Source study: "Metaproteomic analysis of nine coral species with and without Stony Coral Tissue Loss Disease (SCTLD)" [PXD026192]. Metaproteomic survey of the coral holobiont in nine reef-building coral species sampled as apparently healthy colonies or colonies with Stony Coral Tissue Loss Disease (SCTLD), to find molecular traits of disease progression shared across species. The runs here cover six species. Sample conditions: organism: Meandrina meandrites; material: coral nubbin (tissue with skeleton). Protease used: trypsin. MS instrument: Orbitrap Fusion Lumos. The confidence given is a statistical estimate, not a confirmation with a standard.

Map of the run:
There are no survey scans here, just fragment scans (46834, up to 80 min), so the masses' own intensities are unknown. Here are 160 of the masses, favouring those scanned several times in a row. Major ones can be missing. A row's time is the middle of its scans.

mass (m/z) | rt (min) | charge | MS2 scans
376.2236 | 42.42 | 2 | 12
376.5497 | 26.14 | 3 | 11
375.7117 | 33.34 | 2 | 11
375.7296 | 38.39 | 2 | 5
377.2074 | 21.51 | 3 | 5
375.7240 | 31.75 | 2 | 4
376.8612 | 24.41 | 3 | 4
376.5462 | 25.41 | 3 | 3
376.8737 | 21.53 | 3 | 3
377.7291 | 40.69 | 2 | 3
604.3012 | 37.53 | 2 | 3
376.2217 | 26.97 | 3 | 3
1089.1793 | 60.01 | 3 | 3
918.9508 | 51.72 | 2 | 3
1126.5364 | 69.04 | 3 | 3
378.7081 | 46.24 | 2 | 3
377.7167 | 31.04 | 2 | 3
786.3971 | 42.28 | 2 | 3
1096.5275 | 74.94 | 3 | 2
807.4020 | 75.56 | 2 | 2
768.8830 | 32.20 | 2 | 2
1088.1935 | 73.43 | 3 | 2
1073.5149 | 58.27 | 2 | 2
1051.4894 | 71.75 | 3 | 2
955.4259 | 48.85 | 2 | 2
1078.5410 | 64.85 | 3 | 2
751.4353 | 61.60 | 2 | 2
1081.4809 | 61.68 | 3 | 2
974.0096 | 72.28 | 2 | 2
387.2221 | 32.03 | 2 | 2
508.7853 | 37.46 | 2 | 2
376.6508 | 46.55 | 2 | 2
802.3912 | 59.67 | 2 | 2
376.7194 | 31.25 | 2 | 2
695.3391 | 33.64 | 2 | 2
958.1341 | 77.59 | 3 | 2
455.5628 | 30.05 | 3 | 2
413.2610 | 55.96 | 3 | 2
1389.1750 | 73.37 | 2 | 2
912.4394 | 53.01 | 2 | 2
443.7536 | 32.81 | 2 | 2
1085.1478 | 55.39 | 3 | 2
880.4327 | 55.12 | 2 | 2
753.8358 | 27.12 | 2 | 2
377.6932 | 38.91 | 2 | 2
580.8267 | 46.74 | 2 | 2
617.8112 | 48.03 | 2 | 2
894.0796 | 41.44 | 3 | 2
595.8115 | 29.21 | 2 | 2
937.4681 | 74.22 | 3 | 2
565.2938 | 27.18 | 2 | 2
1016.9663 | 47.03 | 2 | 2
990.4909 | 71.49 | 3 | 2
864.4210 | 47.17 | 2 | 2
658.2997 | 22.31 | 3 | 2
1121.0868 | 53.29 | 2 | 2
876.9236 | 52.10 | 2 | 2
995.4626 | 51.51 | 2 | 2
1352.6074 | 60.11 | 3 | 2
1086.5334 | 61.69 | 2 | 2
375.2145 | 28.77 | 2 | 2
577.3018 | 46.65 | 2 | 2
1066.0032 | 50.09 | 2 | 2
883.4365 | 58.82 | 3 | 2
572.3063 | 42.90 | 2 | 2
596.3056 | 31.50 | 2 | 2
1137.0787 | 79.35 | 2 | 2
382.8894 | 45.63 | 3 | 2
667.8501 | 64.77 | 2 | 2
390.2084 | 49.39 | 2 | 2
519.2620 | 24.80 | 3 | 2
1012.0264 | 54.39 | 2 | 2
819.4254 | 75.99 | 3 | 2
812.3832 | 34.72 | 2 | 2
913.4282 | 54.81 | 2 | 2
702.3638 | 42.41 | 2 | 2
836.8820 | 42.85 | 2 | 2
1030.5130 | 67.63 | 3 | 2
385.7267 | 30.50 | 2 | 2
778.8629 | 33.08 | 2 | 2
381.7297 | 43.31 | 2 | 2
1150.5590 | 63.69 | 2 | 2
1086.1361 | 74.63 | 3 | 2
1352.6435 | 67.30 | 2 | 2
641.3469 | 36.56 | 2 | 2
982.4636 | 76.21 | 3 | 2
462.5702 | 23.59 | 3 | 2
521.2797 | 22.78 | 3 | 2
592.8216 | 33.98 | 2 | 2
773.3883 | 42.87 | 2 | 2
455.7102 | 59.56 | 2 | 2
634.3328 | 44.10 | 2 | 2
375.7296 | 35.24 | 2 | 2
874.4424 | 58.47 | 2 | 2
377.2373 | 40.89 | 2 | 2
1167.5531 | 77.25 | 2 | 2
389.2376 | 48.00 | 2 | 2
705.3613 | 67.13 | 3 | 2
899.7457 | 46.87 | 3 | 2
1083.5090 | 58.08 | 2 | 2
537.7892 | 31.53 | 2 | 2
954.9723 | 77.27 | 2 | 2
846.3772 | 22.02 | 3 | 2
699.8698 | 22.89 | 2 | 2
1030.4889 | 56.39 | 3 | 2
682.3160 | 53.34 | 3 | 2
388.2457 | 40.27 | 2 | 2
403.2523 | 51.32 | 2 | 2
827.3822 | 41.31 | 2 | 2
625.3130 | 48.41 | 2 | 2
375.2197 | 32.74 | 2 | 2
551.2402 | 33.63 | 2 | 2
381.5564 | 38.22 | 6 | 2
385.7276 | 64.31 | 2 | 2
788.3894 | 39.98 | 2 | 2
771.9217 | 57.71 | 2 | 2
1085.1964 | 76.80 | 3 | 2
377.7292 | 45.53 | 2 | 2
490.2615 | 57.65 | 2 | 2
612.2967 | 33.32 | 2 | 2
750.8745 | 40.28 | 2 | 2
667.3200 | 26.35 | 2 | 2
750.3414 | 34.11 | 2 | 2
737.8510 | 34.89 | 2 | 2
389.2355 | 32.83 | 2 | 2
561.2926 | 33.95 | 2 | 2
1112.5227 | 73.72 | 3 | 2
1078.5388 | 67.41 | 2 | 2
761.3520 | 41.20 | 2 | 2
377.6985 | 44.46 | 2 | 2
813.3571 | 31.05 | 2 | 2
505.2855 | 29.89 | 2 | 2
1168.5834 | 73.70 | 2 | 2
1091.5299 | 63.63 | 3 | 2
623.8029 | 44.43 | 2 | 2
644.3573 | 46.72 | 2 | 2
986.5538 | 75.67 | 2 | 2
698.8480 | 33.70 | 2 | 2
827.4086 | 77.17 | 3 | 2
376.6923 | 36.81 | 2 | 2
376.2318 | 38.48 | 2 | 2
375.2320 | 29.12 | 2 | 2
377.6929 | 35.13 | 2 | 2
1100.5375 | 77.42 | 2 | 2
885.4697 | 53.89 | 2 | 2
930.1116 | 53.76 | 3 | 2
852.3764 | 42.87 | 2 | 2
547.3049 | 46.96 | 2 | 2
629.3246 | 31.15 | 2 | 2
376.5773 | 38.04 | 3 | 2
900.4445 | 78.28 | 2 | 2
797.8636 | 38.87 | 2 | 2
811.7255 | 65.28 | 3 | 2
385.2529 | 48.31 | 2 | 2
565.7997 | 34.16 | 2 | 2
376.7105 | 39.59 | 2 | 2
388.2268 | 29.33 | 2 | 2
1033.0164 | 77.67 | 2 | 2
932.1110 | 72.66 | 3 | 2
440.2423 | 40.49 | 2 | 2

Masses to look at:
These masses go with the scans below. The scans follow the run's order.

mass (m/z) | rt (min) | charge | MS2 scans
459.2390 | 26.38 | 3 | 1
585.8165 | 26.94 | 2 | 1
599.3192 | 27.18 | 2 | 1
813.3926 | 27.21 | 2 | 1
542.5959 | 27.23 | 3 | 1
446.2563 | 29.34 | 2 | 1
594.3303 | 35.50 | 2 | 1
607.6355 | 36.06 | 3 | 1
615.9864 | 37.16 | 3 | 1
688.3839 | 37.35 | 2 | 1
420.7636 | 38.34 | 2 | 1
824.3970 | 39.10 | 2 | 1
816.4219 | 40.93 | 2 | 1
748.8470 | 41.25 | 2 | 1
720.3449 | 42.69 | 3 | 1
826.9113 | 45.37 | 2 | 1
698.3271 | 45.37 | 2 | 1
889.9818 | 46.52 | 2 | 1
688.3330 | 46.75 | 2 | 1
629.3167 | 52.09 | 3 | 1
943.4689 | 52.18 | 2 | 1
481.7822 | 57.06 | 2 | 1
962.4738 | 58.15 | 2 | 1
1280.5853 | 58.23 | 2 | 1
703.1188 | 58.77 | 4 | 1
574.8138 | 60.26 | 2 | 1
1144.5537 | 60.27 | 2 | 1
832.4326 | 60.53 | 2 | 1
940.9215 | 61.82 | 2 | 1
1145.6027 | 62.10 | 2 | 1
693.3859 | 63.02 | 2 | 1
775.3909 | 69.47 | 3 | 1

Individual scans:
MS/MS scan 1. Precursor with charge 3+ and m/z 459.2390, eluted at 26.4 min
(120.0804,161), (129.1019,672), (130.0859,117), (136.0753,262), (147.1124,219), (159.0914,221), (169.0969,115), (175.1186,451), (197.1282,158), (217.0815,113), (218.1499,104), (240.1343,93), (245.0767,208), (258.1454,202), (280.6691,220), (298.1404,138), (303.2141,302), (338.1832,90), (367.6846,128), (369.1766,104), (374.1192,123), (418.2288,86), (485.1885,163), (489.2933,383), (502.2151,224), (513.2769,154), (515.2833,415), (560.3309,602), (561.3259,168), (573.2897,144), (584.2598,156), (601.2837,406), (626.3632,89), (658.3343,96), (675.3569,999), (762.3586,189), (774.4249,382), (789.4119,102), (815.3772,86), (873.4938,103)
Plausible peptides:
1) KHAN(deam)FYVPAEAK | moderate, 65%
2) something unlisted | very low, 35%
Peak identities:
y1-H2O: 129.1019
y5: 515.2833
Y immonium: 136.0753
y1: 147.1124
y5^2+: 258.1454
b6: 762.3586
F immonium: 120.0804
y1-NH3: 130.0859
y2: 218.1499
y4: 418.2288

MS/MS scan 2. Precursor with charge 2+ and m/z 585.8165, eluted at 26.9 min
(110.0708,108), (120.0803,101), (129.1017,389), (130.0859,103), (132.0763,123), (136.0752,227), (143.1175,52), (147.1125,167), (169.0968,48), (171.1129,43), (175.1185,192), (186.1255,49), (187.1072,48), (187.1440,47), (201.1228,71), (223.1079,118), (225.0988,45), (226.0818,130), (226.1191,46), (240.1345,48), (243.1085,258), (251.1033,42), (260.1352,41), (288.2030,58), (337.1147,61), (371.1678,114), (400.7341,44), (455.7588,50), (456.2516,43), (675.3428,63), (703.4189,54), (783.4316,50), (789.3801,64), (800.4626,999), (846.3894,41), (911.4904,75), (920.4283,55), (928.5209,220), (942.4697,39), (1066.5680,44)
Plausible peptides:
1) NQQPNTSLLR | very high, 99%
Peak identities:
y7: 800.4626
b2: 243.1085
y8: 928.5209
y1: 175.1185
b2-NH3: 226.0818
b3: 371.1678
y8-NH3: 911.4904
SL internal: 201.1228
y2: 288.2030
y7-NH3: 783.4316
y8-H2O^2+: 455.7588
QP internal: 226.1191
b2-H2O: 225.0988
y7^2+: 400.7341
y8-NH3^2+: 456.2516

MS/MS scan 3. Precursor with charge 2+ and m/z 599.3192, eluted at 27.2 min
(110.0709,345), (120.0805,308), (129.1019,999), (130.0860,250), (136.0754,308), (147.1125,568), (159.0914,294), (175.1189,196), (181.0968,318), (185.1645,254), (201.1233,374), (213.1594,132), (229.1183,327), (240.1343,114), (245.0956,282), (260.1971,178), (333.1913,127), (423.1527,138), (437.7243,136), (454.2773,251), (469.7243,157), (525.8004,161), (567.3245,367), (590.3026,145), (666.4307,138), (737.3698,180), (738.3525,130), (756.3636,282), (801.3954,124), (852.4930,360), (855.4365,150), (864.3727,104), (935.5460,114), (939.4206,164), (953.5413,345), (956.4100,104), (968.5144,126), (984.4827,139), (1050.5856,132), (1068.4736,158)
Plausible peptides:
1) M(ox)PTGEVLGHIK | very high, 99%
Peak identities:
y1-H2O: 129.1019
y1: 147.1125
y8: 852.4930
H immonium: 110.0709
y9: 953.5413
b2-CH4SO: 181.0968
b2: 245.0956
y4: 454.2773
y1-NH3: 130.0860
y2: 260.1971
y10^2+: 525.8004
b9^2+: 469.7243
y6: 666.4307
y10: 1050.5856

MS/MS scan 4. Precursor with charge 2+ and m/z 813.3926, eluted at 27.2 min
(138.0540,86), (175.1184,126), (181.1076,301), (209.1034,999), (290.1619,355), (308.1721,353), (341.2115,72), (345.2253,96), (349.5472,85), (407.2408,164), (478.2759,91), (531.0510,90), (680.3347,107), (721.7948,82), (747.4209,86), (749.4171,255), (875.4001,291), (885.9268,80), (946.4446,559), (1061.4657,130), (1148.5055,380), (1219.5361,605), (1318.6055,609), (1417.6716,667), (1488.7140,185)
Plausible peptides:
1) HAVVASDAGPC(cam)SEIGR | very high, 99%
Peak identities:
b2: 209.1034
y14: 1417.6716
y13: 1318.6055
y12: 1219.5361
y9: 946.4446
y11: 1148.5055
b3-H2O: 290.1619
b3: 308.1721
a2: 181.1076
y8: 875.4001
y15: 1488.7140
b4: 407.2408
y10: 1061.4657
y1: 175.1184
b7: 680.3347
y3: 345.2253
b5: 478.2759

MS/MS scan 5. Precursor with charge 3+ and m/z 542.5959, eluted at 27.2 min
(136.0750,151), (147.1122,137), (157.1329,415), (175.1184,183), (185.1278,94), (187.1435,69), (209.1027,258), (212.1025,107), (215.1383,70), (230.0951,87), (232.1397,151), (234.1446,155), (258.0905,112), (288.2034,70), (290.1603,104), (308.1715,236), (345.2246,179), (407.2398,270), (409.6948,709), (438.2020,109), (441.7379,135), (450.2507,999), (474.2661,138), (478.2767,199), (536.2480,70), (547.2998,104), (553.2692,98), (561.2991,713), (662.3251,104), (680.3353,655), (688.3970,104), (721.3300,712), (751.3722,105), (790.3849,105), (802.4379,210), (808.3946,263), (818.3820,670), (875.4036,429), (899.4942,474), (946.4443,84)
Same neutral mass as scan 4, at another charge and at about the same time. The peaks in common include that scan's b3, b4, b5, b7, y1, y3, y8 and y9.
Plausible peptides:
1) HAVVASDAGPC(cam)SEIGR | very high, 99%
Peak identities:
y5: 561.2991
y6: 721.3300
y7^2+: 409.6948
y7: 818.3820
b7: 680.3353
y8: 875.4036
b4: 407.2398
b9: 808.3946
b2: 209.1027
b3: 308.1715
b5: 478.2767
y1: 175.1184
y3: 345.2246
y2: 232.1397
y4: 474.2661
PC(cam) internal: 258.0905
y8^2+: 438.2020
b8: 751.3722
b9-H2O: 790.3849
b7-H2O: 662.3251
b3-H2O: 290.1603
b6-H2O: 547.2998
PC(cam)-CO internal: 230.0951
y9: 946.4443

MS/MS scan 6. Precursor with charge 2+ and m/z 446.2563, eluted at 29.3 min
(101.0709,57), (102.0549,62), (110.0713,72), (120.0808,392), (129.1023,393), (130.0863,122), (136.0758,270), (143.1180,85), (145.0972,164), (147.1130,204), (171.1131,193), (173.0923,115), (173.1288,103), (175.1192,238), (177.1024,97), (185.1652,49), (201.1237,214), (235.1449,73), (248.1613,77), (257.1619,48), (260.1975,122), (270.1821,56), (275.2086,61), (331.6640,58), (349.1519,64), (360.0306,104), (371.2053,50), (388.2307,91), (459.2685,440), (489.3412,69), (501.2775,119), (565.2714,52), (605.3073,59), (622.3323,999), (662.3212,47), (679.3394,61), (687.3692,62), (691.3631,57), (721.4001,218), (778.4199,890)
Plausible peptides:
1) LGVYANVR | very high, 99%
Peak identities:
y5: 622.3323
y7: 778.4199
y4: 459.2685
Y immonium: 136.0758
y1: 175.1192
y6: 721.4001
b2: 171.1131
y3: 388.2307
a2: 143.1180
YAN internal: 349.1519
y5-NH3: 605.3073
b3: 270.1821
y3-NH3: 371.2053
y2-NH3: 257.1619

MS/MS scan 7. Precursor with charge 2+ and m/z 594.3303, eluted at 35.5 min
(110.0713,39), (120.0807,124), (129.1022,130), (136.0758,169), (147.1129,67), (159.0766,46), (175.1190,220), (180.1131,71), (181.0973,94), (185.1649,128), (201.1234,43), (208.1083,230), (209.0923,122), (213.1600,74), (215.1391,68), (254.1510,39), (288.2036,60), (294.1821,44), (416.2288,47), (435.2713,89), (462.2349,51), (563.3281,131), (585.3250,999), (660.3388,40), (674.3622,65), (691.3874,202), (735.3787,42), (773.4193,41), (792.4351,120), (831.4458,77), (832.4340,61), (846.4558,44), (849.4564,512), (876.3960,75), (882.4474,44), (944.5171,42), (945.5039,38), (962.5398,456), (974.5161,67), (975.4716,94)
Plausible peptides:
1) QPIGTQQFIR | very high, 99%
Peak identities:
precursor-H2O^2+: 585.3250
y7: 849.4564
y8: 962.5398
b2-H2O: 208.1083
y1: 175.1190
y5: 691.3874
y4: 563.3281
F immonium: 120.0807
b2-NH3: 209.0923
y6: 792.4351
y3: 435.2713
y7-H2O: 831.4458
y5-NH3: 674.3622
y7-NH3: 832.4340
y2: 288.2036
y7-H2O^2+: 416.2288
GT internal: 159.0766
b8-H2O: 882.4474
b7-H2O: 735.3787

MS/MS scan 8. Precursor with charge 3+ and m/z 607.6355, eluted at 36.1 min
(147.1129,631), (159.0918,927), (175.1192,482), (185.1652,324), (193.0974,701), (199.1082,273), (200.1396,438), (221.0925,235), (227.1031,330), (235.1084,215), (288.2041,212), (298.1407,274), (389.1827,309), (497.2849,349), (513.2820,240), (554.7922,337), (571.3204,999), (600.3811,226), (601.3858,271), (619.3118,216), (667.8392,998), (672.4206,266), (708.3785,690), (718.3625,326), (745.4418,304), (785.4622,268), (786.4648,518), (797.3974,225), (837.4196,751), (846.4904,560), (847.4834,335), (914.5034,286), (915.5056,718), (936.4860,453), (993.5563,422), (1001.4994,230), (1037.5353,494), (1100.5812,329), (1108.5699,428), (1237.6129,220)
Plausible peptides:
1) AGAWTPEATVEHPEAVR | very high, 99%
Peak identities:
y5: 571.3204
y12^2+: 667.8392
W immonium: 159.0918
y7: 837.4196
y6: 708.3785
y9: 1037.5353
y1: 175.1192
y8: 936.4860
y10: 1108.5699
y10^2+: 554.7922
PE internal: 227.1031
y13^2+: 718.3625
PEA internal: 298.1407
TP internal: 199.1082
y11: 1237.6129
y11^2+: 619.3118

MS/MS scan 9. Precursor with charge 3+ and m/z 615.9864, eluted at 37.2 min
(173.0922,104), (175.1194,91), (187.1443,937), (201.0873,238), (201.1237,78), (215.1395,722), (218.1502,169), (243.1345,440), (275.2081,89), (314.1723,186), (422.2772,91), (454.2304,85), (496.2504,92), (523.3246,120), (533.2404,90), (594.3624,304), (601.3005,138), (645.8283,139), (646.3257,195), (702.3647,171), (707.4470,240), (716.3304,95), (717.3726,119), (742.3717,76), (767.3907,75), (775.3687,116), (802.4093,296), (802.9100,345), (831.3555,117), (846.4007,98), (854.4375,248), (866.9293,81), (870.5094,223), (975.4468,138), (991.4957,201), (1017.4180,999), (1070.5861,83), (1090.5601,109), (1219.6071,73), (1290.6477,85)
Plausible peptides: unknown

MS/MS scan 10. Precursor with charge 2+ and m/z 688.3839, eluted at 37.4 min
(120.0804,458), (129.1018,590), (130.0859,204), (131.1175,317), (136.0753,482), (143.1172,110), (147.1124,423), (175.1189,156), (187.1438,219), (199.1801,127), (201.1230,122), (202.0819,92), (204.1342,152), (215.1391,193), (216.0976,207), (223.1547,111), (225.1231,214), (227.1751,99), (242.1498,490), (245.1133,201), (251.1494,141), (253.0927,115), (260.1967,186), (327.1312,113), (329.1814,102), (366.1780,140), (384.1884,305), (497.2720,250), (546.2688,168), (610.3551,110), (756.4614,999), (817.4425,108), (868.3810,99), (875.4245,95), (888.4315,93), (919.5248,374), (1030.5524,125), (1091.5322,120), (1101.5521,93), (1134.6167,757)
Plausible peptides:
1) IQSQYPSAQILK | very high, 99%
Peak identities:
y7: 756.4614
y10: 1134.6167
y1-H2O: 129.1018
b2: 242.1498
Y immonium: 136.0753
y1: 147.1124
y8: 919.5248
PSAQ internal: 384.1884
PSAQI internal: 497.2720
b2-NH3: 225.1231
QS internal: 216.0976
y1-NH3: 130.0859
y2: 260.1967
IL-CO internal: 199.1801
y9-NH3: 1030.5524
PSAQIL internal: 610.3551
b3: 329.1814
IL internal: 227.1751
b8: 875.4245

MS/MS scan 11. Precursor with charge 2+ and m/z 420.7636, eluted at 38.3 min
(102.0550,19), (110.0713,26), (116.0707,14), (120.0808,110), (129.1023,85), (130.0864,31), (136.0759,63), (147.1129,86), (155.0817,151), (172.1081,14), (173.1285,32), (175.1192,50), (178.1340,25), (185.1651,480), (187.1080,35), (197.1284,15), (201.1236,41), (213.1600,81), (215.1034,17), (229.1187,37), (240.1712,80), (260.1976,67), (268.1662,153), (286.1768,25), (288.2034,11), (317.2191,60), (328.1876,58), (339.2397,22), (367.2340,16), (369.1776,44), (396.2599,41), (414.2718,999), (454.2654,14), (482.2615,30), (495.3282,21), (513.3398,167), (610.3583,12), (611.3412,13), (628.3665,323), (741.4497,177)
Plausible peptides:
1) VLDVPGIK | very high, 99%
Peak identities:
y4: 414.2718
a2: 185.1651
y6: 628.3665
y7: 741.4497
y5: 513.3398
PGI internal: 268.1662
PG internal: 155.0817
y1: 147.1129
y1-H2O: 129.1023
b2: 213.1600
y2: 260.1976
y3: 317.2191
b3: 328.1876
DVPG internal: 369.1776
LD-CO internal: 201.1236
y4-H2O: 396.2599
LD internal: 229.1187
DV-CO internal: 187.1080
y1-NH3: 130.0864
DV internal: 215.1034
VPGI internal: 367.2340
VP internal: 197.1284
y6-NH3: 611.3412
y6-H2O: 610.3583

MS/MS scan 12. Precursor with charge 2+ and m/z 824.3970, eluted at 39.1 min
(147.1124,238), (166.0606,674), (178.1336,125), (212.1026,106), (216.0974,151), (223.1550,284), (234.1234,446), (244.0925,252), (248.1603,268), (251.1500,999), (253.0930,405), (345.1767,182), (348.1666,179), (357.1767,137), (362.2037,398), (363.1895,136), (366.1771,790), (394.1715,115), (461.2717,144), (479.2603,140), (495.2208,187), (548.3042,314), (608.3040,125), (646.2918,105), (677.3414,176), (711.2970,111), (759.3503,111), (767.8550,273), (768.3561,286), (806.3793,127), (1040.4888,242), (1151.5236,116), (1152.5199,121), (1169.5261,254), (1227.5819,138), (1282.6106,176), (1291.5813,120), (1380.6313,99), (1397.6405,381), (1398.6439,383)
Plausible peptides: not identified

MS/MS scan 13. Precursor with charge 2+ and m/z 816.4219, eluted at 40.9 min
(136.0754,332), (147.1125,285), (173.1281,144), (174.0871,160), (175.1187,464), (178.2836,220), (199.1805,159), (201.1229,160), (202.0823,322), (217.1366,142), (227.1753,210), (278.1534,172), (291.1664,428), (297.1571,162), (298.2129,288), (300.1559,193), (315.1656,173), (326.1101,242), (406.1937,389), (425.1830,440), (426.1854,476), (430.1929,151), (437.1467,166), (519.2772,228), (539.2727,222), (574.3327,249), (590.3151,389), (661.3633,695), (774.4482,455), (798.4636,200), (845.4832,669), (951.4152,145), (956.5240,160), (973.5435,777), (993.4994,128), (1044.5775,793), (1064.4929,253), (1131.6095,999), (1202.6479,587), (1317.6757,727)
Plausible peptides:
1) NSLN(deam)ASAQAISGTGALR | very high, 99%
Peak identities:
y12: 1131.6095
y11: 1044.5775
y10: 973.5435
y14: 1317.6757
y7: 661.3633
y9: 845.4832
y13: 1202.6479
y1: 175.1187
y8: 774.4482
b2: 202.0823
y6: 574.3327
LN(deam)A internal: 300.1559
b3: 315.1656
b3-H2O: 297.1571
SL internal: 201.1229
y10-NH3: 956.5240
a2: 174.0871
b4: 430.1929
SL-CO internal: 173.1281

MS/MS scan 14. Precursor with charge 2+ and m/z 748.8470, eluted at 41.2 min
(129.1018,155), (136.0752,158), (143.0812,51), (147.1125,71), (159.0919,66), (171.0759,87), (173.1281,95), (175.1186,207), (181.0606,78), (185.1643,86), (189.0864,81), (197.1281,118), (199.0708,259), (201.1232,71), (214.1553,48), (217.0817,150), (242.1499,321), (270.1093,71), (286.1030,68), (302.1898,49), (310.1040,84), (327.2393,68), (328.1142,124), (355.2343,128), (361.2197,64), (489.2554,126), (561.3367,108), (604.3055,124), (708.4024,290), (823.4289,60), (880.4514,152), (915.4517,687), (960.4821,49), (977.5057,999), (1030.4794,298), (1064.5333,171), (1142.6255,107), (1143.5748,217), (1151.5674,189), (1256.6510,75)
Plausible peptides:
1) ESESSPGDFSLSVR | very high, 99%
Peak identities:
y9: 977.5057
y6: 708.4024
b2-H2O: 199.0708
y1: 175.1186
y11: 1151.5674
y10: 1064.5333
y8: 880.4514
b2: 217.0817
y9^2+: 489.2554
b3-H2O: 328.1142
y5: 561.3367
SL-CO internal: 173.1281
a2: 189.0864
SL internal: 201.1232
PGD internal: 270.1093
y3: 361.2197
y7: 823.4289
y9-NH3: 960.4821

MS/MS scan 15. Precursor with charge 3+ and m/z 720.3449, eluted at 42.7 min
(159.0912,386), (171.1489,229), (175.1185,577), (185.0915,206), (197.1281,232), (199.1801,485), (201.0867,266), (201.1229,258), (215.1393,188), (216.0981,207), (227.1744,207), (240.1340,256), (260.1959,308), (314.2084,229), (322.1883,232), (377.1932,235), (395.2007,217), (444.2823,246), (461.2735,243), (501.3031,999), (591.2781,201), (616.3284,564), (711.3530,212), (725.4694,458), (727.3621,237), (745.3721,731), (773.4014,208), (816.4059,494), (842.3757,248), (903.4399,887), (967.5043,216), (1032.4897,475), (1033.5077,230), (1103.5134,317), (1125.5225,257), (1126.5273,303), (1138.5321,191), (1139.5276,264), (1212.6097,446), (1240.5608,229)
Plausible peptides:
1) EKHPWTEFAESADDGPTIK picked at isotope +1 | high, 90%
Peak identities:
y9: 903.4399
y7: 745.3721
y8: 816.4059
y10: 1032.4897
W immonium: 159.0912
y11: 1103.5134
y2: 260.1959
b9: 1126.5273
b2-H2O: 240.1340
y7-H2O: 727.3621
b3-H2O: 377.1932
b3: 395.2007

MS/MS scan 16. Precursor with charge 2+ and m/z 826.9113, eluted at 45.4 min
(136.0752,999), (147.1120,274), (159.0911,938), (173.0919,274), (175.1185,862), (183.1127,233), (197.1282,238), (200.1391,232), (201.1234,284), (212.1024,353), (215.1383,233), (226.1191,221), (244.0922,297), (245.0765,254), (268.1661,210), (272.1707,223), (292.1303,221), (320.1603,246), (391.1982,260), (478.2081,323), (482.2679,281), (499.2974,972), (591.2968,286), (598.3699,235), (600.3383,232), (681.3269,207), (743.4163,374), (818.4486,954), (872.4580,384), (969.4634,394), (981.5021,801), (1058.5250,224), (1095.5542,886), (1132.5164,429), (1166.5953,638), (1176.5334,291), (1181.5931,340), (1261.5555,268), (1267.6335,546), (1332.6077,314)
Plausible peptides:
1) WAQTANYGYVPNLR | very high, 99%
Peak identities:
Y immonium: 136.0752
y4: 499.2974
y7: 818.4486
W immonium: 159.0911
y9: 1095.5542
y1: 175.1185
y8: 981.5021
y10: 1166.5953
y11: 1267.6335
PN internal: 212.1024
y4-NH3: 482.2679
TA internal: 173.0919
GYV internal: 320.1603
VP internal: 197.1282
y5: 598.3699

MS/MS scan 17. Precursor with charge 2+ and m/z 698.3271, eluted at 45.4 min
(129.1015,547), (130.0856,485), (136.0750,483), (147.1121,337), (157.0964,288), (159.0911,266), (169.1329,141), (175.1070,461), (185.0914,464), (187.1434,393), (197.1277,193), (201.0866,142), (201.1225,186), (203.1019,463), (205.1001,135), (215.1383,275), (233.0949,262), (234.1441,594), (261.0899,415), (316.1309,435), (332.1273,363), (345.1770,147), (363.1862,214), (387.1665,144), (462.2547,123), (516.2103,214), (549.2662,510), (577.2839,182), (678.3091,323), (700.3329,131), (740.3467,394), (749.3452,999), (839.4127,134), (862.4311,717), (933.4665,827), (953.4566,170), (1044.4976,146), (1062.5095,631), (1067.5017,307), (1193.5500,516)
Plausible peptides:
1) TTMEAIAEWESK | very high, 99%
Peak identities:
y6: 749.3452
y8: 933.4665
y7: 862.4311
y9: 1062.5095
y2: 234.1441
y1-H2O: 129.1015
y10: 1193.5500
y4: 549.2662
y1-NH3: 130.0856
b2-H2O: 185.0914
b2: 203.1019
a2: 175.1070
b3-H2O: 316.1309
ME internal: 261.0899
MEA internal: 332.1273
y1: 147.1121
y5: 678.3091
W immonium: 159.0911
TM internal: 233.0949
b5-H2O: 516.2103
y3: 363.1862
y3-H2O: 345.1770
y9-H2O: 1044.4976
AEW internal: 387.1665
EA internal: 201.0866
TM-CO internal: 205.1001
b7-H2O: 700.3329

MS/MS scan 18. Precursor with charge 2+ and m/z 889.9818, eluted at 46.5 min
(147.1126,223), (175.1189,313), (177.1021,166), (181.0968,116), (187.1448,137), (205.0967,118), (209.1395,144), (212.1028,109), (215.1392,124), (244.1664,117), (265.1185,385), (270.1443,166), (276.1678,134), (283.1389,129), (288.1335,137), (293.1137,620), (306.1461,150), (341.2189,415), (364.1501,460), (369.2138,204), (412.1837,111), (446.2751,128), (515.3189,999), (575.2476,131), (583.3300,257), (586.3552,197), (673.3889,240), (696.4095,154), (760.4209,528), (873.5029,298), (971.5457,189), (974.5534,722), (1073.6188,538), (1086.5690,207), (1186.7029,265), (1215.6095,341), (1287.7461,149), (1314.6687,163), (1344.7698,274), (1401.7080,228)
Plausible peptides:
1) YEAAGTLVTLSSAPTAVK | very high, 99%
Peak identities:
y5: 515.3189
y10: 974.5534
b2: 293.1137
y11: 1073.6188
y8: 760.4209
b3: 364.1501
a2: 265.1185
y9: 873.5029
y14: 1344.7698
y12: 1186.7029
y7: 673.3889
y1: 147.1126
PTAV internal: 369.2138
y6: 586.3552
APT internal: 270.1443
y13: 1287.7461
TL-CO internal: 187.1448
b6-H2O: 575.2476
TL internal: 215.1392

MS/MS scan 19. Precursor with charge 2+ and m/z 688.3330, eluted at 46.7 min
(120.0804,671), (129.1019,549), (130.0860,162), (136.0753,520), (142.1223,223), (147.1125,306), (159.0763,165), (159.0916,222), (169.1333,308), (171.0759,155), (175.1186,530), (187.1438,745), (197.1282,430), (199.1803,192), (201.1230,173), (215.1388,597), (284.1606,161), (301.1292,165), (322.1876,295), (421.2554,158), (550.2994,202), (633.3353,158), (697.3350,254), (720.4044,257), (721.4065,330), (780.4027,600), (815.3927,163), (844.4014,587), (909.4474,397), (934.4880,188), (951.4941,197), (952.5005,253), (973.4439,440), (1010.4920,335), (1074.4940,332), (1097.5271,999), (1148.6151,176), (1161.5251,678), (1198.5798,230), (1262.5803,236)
Plausible peptides:
1) LTSTEFM(ox)EVFR | very high, 99%
Peak identities:
y9-CH4SO: 1097.5271
a2: 187.1438
y9: 1161.5251
F immonium: 120.0804
y6-CH4SO: 780.4027
b2: 215.1388
y6: 844.4014
y1: 175.1186
y7: 973.4439
b2-H2O: 197.1282
y7-CH4SO: 909.4474
y8-CH4SO: 1010.4920
y8: 1074.4940
y2: 322.1876
y5: 697.3350
y10: 1262.5803
y10-CH4SO: 1198.5798
y4: 550.2994
b3-H2O: 284.1606
y5-CH4SO: 633.3353
y3: 421.2554

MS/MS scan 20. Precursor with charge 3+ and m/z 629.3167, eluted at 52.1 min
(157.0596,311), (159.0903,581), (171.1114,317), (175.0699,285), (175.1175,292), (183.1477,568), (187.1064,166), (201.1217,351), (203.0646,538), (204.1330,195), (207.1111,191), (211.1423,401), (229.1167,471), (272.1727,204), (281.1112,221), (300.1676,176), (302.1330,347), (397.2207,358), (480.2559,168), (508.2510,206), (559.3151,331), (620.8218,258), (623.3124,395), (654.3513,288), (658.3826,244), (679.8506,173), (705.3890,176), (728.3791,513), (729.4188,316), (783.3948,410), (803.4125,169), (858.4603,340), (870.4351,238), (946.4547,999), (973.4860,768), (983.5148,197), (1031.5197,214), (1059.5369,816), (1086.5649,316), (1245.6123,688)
Plausible peptides:
1) SDVEPLWLYEHVEAAK | very high, 99%
Peak identities:
y8: 946.4547
y9: 1059.5369
y10: 1245.6123
W immonium: 159.0903
PL-CO internal: 183.1477
b2: 203.0646
y12^2+: 728.3791
VE internal: 229.1167
y7: 783.3948
PL internal: 211.1423
y10^2+: 623.3124
PLW internal: 397.2207
y2-NH3: 201.1217
b3: 302.1330
y6: 654.3513
a2: 175.0699
LW-CO internal: 272.1727
LW internal: 300.1676
y11^2+: 679.8506

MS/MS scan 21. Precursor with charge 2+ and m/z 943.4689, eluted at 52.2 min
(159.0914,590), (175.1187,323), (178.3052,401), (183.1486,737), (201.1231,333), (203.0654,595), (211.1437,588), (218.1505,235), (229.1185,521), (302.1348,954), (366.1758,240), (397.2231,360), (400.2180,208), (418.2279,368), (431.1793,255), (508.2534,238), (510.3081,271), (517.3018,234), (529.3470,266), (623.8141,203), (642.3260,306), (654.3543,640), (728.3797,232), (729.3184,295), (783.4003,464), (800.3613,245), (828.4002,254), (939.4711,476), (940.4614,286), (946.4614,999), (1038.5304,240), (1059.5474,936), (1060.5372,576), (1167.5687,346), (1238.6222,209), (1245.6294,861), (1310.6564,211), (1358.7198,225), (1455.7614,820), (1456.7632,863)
Same neutral mass as scan 20, at another charge and at about the same time. Shared peaks include scan 20's b2, b3, y6, y7, y8, y9, y10 and y12^2+.
Plausible peptides:
1) SDVEPLWLYEHVEAAK | very high, 99%
Peak identities:
y8: 946.4614
b3: 302.1348
y9: 1059.5474
y12 isotope: 1456.7632
y10: 1245.6294
y12: 1455.7614
PL-CO internal: 183.1486
y6: 654.3543
b2: 203.0654
W immonium: 159.0914
PL internal: 211.1437
VE internal: 229.1185
y7: 783.4003
y4: 418.2279
PLW internal: 397.2231
y2-NH3: 201.1231
b8: 940.4614
PLWL internal: 510.3081
b4: 431.1793
EHV internal: 366.1758
y2: 218.1505
y5: 517.3018
y12^2+: 728.3797
y11: 1358.7198
y4-H2O: 400.2180

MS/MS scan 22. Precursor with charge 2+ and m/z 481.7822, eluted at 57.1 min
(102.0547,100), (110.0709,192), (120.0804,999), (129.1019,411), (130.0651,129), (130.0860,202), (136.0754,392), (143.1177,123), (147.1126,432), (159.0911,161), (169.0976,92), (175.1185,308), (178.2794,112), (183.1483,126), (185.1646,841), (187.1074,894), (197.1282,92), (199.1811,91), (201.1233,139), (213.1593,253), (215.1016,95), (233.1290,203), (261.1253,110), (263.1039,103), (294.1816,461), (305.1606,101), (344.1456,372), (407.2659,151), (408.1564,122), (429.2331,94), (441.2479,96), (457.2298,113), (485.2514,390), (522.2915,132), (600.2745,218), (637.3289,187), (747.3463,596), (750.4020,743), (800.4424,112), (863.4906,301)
Plausible peptides:
1) VLLDDLFK | very high, 99%
Peak identities:
F immonium: 120.0804
a2: 185.1646
y6: 750.4020
y2: 294.1816
y1: 147.1126
y1-H2O: 129.1019
LDD internal: 344.1456
y7: 863.4906
b2: 213.1593
y1-NH3: 130.0860
y3: 407.2659
y4: 522.2915
LLDD internal: 457.2298

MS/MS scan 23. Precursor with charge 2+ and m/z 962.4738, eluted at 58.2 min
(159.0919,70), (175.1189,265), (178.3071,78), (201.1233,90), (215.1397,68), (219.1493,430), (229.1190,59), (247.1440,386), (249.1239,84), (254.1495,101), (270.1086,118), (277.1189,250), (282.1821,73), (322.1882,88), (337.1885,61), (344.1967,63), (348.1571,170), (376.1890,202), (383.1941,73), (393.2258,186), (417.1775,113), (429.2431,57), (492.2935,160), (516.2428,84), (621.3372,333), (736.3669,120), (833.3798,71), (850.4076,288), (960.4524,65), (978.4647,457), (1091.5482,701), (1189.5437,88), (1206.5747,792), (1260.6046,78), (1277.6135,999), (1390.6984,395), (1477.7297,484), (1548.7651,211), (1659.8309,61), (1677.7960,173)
Plausible peptides:
1) VFEASLADLQNDEVAFR | very high, 99%
Peak identities:
y11: 1277.6135
y10: 1206.5747
y9: 1091.5482
y13: 1477.7297
y8: 978.4647
a2: 219.1493
y12: 1390.6984
b2: 247.1440
y5: 621.3372
y7: 850.4076
y1: 175.1189
FE internal: 277.1189
y14: 1548.7651
b3: 376.1890
y3: 393.2258
y15: 1677.7960
FEA internal: 348.1571
y4: 492.2935
y6: 736.3669
SL internal: 201.1233
y10-NH3: 1189.5437
y2: 322.1882
b5-H2O: 516.2428
FE-CO internal: 249.1239
y7-NH3: 833.3798
y8-H2O: 960.4524
DL internal: 229.1190

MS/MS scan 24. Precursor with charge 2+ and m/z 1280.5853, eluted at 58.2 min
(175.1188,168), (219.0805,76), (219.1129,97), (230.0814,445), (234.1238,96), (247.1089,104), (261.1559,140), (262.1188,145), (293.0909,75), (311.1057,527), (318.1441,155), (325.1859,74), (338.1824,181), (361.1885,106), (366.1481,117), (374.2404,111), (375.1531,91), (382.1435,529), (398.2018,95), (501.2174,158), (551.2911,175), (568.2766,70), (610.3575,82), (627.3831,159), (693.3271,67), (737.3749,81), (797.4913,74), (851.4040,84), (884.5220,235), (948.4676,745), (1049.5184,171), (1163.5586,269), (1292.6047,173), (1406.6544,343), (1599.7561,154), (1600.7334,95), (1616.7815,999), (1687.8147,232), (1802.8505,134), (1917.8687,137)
Plausible peptides: none found

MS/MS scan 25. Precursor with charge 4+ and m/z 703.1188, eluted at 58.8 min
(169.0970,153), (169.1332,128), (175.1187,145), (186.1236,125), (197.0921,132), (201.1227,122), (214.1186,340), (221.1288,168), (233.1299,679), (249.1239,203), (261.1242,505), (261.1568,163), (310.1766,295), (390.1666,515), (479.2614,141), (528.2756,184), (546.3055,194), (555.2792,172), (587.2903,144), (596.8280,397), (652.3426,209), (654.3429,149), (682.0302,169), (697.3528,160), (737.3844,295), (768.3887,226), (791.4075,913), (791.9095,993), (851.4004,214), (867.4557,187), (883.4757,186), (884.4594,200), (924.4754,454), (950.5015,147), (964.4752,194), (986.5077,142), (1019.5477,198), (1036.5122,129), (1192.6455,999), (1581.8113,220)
Plausible peptides:
1) VNPDGTLAVTFIPYEPGEHLIHVYK | high, 90%
Peak identities:
y10: 1192.6455
y13^2+ isotope: 791.9095
y13^2+: 791.4075
PY-CO internal: 233.1299
PYE internal: 390.1666
PY internal: 261.1242
y10^2+: 596.8280
b2: 214.1186
y2: 310.1766
b8: 768.3887
y13: 1581.8113
y11-H2O^2+: 652.3426
TF internal: 249.1239
y4: 546.3055
b9: 867.4557
PDGTLA internal: 555.2792
TF-CO internal: 221.1288
b7: 697.3528
b10-H2O: 950.5015
b2-NH3: 197.0921
a2: 186.1236
VT internal: 201.1227

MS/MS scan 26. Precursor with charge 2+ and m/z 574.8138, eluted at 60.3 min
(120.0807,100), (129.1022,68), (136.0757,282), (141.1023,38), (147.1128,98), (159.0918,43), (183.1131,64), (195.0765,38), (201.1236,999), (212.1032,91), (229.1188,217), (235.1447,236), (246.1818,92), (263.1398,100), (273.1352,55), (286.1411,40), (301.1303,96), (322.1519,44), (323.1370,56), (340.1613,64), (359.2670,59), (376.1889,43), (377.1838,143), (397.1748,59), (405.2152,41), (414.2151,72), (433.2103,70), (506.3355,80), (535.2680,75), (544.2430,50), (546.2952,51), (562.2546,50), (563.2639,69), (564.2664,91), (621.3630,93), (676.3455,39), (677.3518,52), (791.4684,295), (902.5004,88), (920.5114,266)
Plausible peptides:
1) DLEGLDFIVK | very high, 99%
Peak identities:
a2: 201.1236
y7: 791.4684
y8: 920.5114
b2: 229.1188
F immonium: 120.0807
y1: 147.1128
y5: 621.3630
y2: 246.1818
y8-H2O: 902.5004
y4: 506.3355
GLDF internal: 433.2103
y1-H2O: 129.1022
b4-H2O: 397.1748
y3: 359.2670
LDF internal: 376.1889
GLD internal: 286.1411

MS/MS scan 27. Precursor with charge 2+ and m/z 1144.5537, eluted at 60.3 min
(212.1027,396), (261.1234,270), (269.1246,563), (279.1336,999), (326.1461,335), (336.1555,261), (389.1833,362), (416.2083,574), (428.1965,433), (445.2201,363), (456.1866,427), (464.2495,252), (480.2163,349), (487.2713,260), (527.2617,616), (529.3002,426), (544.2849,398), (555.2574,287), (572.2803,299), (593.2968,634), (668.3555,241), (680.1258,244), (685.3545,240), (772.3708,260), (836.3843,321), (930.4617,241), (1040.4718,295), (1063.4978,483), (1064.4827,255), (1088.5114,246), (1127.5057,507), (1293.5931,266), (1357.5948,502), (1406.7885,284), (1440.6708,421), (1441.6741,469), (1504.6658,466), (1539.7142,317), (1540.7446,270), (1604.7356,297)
Plausible peptides:
1) LVGPNGFVFTESGFGADIGM(ox)EK | high, 90%
Peak identities:
y5: 593.2968
GPN internal: 269.1246
y11: 1127.5057
y13: 1357.5948
y14-CH4SO isotope: 1441.6741
y14: 1504.6658
y5-CH4SO: 529.3002
y14-CH4SO: 1440.6708
y4: 480.2163
GPNG internal: 326.1461
y8: 836.3843
y10: 1040.4718
y13-CH4SO: 1293.5931
b5-NH3: 464.2495

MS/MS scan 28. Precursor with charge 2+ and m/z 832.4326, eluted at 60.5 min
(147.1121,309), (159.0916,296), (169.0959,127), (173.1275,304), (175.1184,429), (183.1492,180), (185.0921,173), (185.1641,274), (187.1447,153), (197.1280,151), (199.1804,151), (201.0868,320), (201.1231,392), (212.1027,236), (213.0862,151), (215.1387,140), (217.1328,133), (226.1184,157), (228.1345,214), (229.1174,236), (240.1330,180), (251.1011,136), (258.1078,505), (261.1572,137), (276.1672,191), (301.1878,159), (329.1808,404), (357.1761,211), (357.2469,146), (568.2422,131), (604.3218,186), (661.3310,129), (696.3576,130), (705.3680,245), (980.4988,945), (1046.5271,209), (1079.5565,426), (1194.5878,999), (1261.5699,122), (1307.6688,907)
Plausible peptides:
1) AEGVIDVFQTVQAMR | very high, 99%
Peak identities:
y10: 1194.5878
y8: 980.4988
y11: 1307.6688
b3: 258.1078
y1: 175.1184
y9: 1079.5565
a4: 329.1808
TV internal: 201.1231
b2: 201.0868
TV-CO internal: 173.1275
y6: 705.3680
ID internal: 229.1174
VQ internal: 228.1345
b4: 357.1761
y5: 604.3218

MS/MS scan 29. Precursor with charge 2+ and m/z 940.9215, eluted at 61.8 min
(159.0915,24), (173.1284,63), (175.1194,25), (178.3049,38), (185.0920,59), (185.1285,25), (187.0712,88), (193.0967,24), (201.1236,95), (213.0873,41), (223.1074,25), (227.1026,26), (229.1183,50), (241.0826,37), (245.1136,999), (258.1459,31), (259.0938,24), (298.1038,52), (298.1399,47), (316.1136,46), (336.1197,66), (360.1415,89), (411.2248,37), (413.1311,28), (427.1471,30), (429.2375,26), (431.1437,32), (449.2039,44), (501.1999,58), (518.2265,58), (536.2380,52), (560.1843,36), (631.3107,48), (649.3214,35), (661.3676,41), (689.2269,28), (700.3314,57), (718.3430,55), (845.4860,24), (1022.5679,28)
Plausible peptides:
1) SLGYDLSIVEEGEEDPE | high, 90%
Peak identities:
y2: 245.1136
b2: 201.1236
y3: 360.1415
EG internal: 187.0712
GYD internal: 336.1197
a2: 173.1284
DP-CO internal: 185.0920
b5-H2O: 518.2265
b7-H2O: 718.3430
EEG-H2O internal: 298.1038
b5: 536.2380
DL internal: 229.1183
b6-H2O: 631.3107
EEG internal: 316.1136
LGYD internal: 449.2039
DP internal: 213.0873
EE-H2O internal: 241.0826
b6: 649.3214
GEED internal: 431.1437
b3: 258.1459
y2-H2O: 227.1026
DLSI internal: 429.2375
EE internal: 259.0938

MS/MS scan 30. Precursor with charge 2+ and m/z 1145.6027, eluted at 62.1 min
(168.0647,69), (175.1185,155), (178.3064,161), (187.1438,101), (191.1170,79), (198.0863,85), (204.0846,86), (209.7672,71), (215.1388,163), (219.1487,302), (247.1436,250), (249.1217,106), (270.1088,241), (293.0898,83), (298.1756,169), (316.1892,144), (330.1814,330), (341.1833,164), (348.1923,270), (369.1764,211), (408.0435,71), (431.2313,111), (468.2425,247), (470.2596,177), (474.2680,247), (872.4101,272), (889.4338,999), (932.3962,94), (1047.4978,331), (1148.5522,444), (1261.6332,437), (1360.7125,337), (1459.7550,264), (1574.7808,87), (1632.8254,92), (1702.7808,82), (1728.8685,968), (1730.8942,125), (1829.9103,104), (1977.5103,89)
Plausible peptides:
1) FITLSPGDVVITGTPPGVGC(cam)FR | high, 90%
Peak identities:
y8: 889.4338
y17: 1728.8685
y11: 1148.5522
y12: 1261.6332
y13: 1360.7125
y10: 1047.4978
y8-NH3: 872.4101
y14: 1459.7550
PGDVV internal: 468.2425
PGD internal: 270.1088
PGDV internal: 369.1764
LSP internal: 298.1756
IT internal: 215.1388
y1: 175.1185
IT-CO internal: 187.1438
y15: 1574.7808

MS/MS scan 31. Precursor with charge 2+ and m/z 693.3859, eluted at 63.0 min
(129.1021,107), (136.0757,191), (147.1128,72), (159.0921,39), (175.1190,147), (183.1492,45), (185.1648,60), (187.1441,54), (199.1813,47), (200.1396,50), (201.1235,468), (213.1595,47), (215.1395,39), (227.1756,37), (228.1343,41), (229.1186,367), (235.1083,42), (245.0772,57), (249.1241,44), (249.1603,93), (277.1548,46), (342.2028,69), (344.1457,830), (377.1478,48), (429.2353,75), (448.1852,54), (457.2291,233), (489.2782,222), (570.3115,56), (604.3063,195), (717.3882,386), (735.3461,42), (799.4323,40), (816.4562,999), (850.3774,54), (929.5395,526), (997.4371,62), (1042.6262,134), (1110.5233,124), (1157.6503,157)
Plausible peptides:
1) DLDLIVLDNSLR | very high, 99%
Peak identities:
y7: 816.4562
b3: 344.1457
y8: 929.5395
a2: 201.1235
y6: 717.3882
b2: 229.1186
b4: 457.2291
y4: 489.2782
y5: 604.3063
y10: 1157.6503
y1: 175.1190
y9: 1042.6262
a4: 429.2353
LDL internal: 342.2028
IV-CO internal: 185.1648
b5: 570.3115
IV internal: 213.1595
LI-CO internal: 199.1813
y7-NH3: 799.4323
LI internal: 227.1756

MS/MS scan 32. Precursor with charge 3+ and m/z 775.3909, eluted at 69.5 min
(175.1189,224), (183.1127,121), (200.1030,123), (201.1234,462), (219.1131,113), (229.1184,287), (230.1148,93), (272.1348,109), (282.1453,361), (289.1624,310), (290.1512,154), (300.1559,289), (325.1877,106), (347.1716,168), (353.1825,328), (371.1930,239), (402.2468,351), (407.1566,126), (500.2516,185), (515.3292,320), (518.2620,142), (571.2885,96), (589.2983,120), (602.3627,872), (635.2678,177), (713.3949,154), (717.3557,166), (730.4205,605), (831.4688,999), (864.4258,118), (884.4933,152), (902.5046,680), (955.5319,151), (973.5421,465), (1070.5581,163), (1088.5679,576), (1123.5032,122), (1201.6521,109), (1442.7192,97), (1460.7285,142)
Plausible peptides:
1) EVAAFAQFGSDLDAATQSLLNR | very high, 99%
Peak identities:
y7: 831.4688
y5: 602.3627
y8: 902.5046
y6: 730.4205
y10: 1088.5679
y9: 973.5421
a2: 201.1234
b3-H2O: 282.1453
y3: 402.2468
b4-H2O: 353.1825
y4: 515.3292
y2: 289.1624
b3: 300.1559
b2: 229.1184
b4: 371.1930
y1: 175.1189
b5-H2O: 500.2516
FAQ internal: 347.1716
b7: 717.3557
y10-H2O: 1070.5581
AAF internal: 290.1512
y6-NH3: 713.3949
y8-H2O: 884.4933
y9-H2O: 955.5319
b5: 518.2620
y14: 1460.7285
FGSD internal: 407.1566
AQ internal: 200.1030
b11: 1123.5032
b6: 589.2983
b8: 864.4258
AF internal: 219.1131
y11: 1201.6521
y2-NH3: 272.1348
y14-H2O: 1442.7192
b6-H2O: 571.2885
TQ internal: 230.1148

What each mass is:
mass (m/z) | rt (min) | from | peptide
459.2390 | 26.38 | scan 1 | KHAN(deam)FYVPAEAK (uncertain)
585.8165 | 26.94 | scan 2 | NQQPNTSLLR
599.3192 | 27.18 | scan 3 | M(ox)PTGEVLGHIK
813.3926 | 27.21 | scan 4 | HAVVASDAGPC(cam)SEIGR
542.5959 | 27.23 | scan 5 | HAVVASDAGPC(cam)SEIGR
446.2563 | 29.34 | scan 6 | LGVYANVR
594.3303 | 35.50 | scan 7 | QPIGTQQFIR
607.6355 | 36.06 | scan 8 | AGAWTPEATVEHPEAVR
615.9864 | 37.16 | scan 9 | unassigned
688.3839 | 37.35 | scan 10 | IQSQYPSAQILK
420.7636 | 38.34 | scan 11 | VLDVPGIK
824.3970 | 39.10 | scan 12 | unassigned
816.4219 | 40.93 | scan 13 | NSLN(deam)ASAQAISGTGALR
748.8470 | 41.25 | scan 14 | ESESSPGDFSLSVR
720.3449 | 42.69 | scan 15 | EKHPWTEFAESADDGPTIK picked at isotope +1
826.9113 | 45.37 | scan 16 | WAQTANYGYVPNLR
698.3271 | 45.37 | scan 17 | TTMEAIAEWESK
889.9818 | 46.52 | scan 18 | YEAAGTLVTLSSAPTAVK
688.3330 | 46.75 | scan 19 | LTSTEFM(ox)EVFR
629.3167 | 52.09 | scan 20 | SDVEPLWLYEHVEAAK
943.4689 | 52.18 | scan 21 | SDVEPLWLYEHVEAAK
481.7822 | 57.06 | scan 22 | VLLDDLFK
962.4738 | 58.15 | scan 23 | VFEASLADLQNDEVAFR
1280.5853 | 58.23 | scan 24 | unassigned
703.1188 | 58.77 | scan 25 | VNPDGTLAVTFIPYEPGEHLIHVYK
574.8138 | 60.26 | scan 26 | DLEGLDFIVK
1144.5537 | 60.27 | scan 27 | LVGPNGFVFTESGFGADIGM(ox)EK
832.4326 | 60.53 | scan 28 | AEGVIDVFQTVQAMR
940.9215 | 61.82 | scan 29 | SLGYDLSIVEEGEEDPE
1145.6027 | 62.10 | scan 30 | FITLSPGDVVITGTPPGVGC(cam)FR
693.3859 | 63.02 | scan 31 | DLDLIVLDNSLR
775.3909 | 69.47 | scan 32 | EVAAFAQFGSDLDAATQSLLNR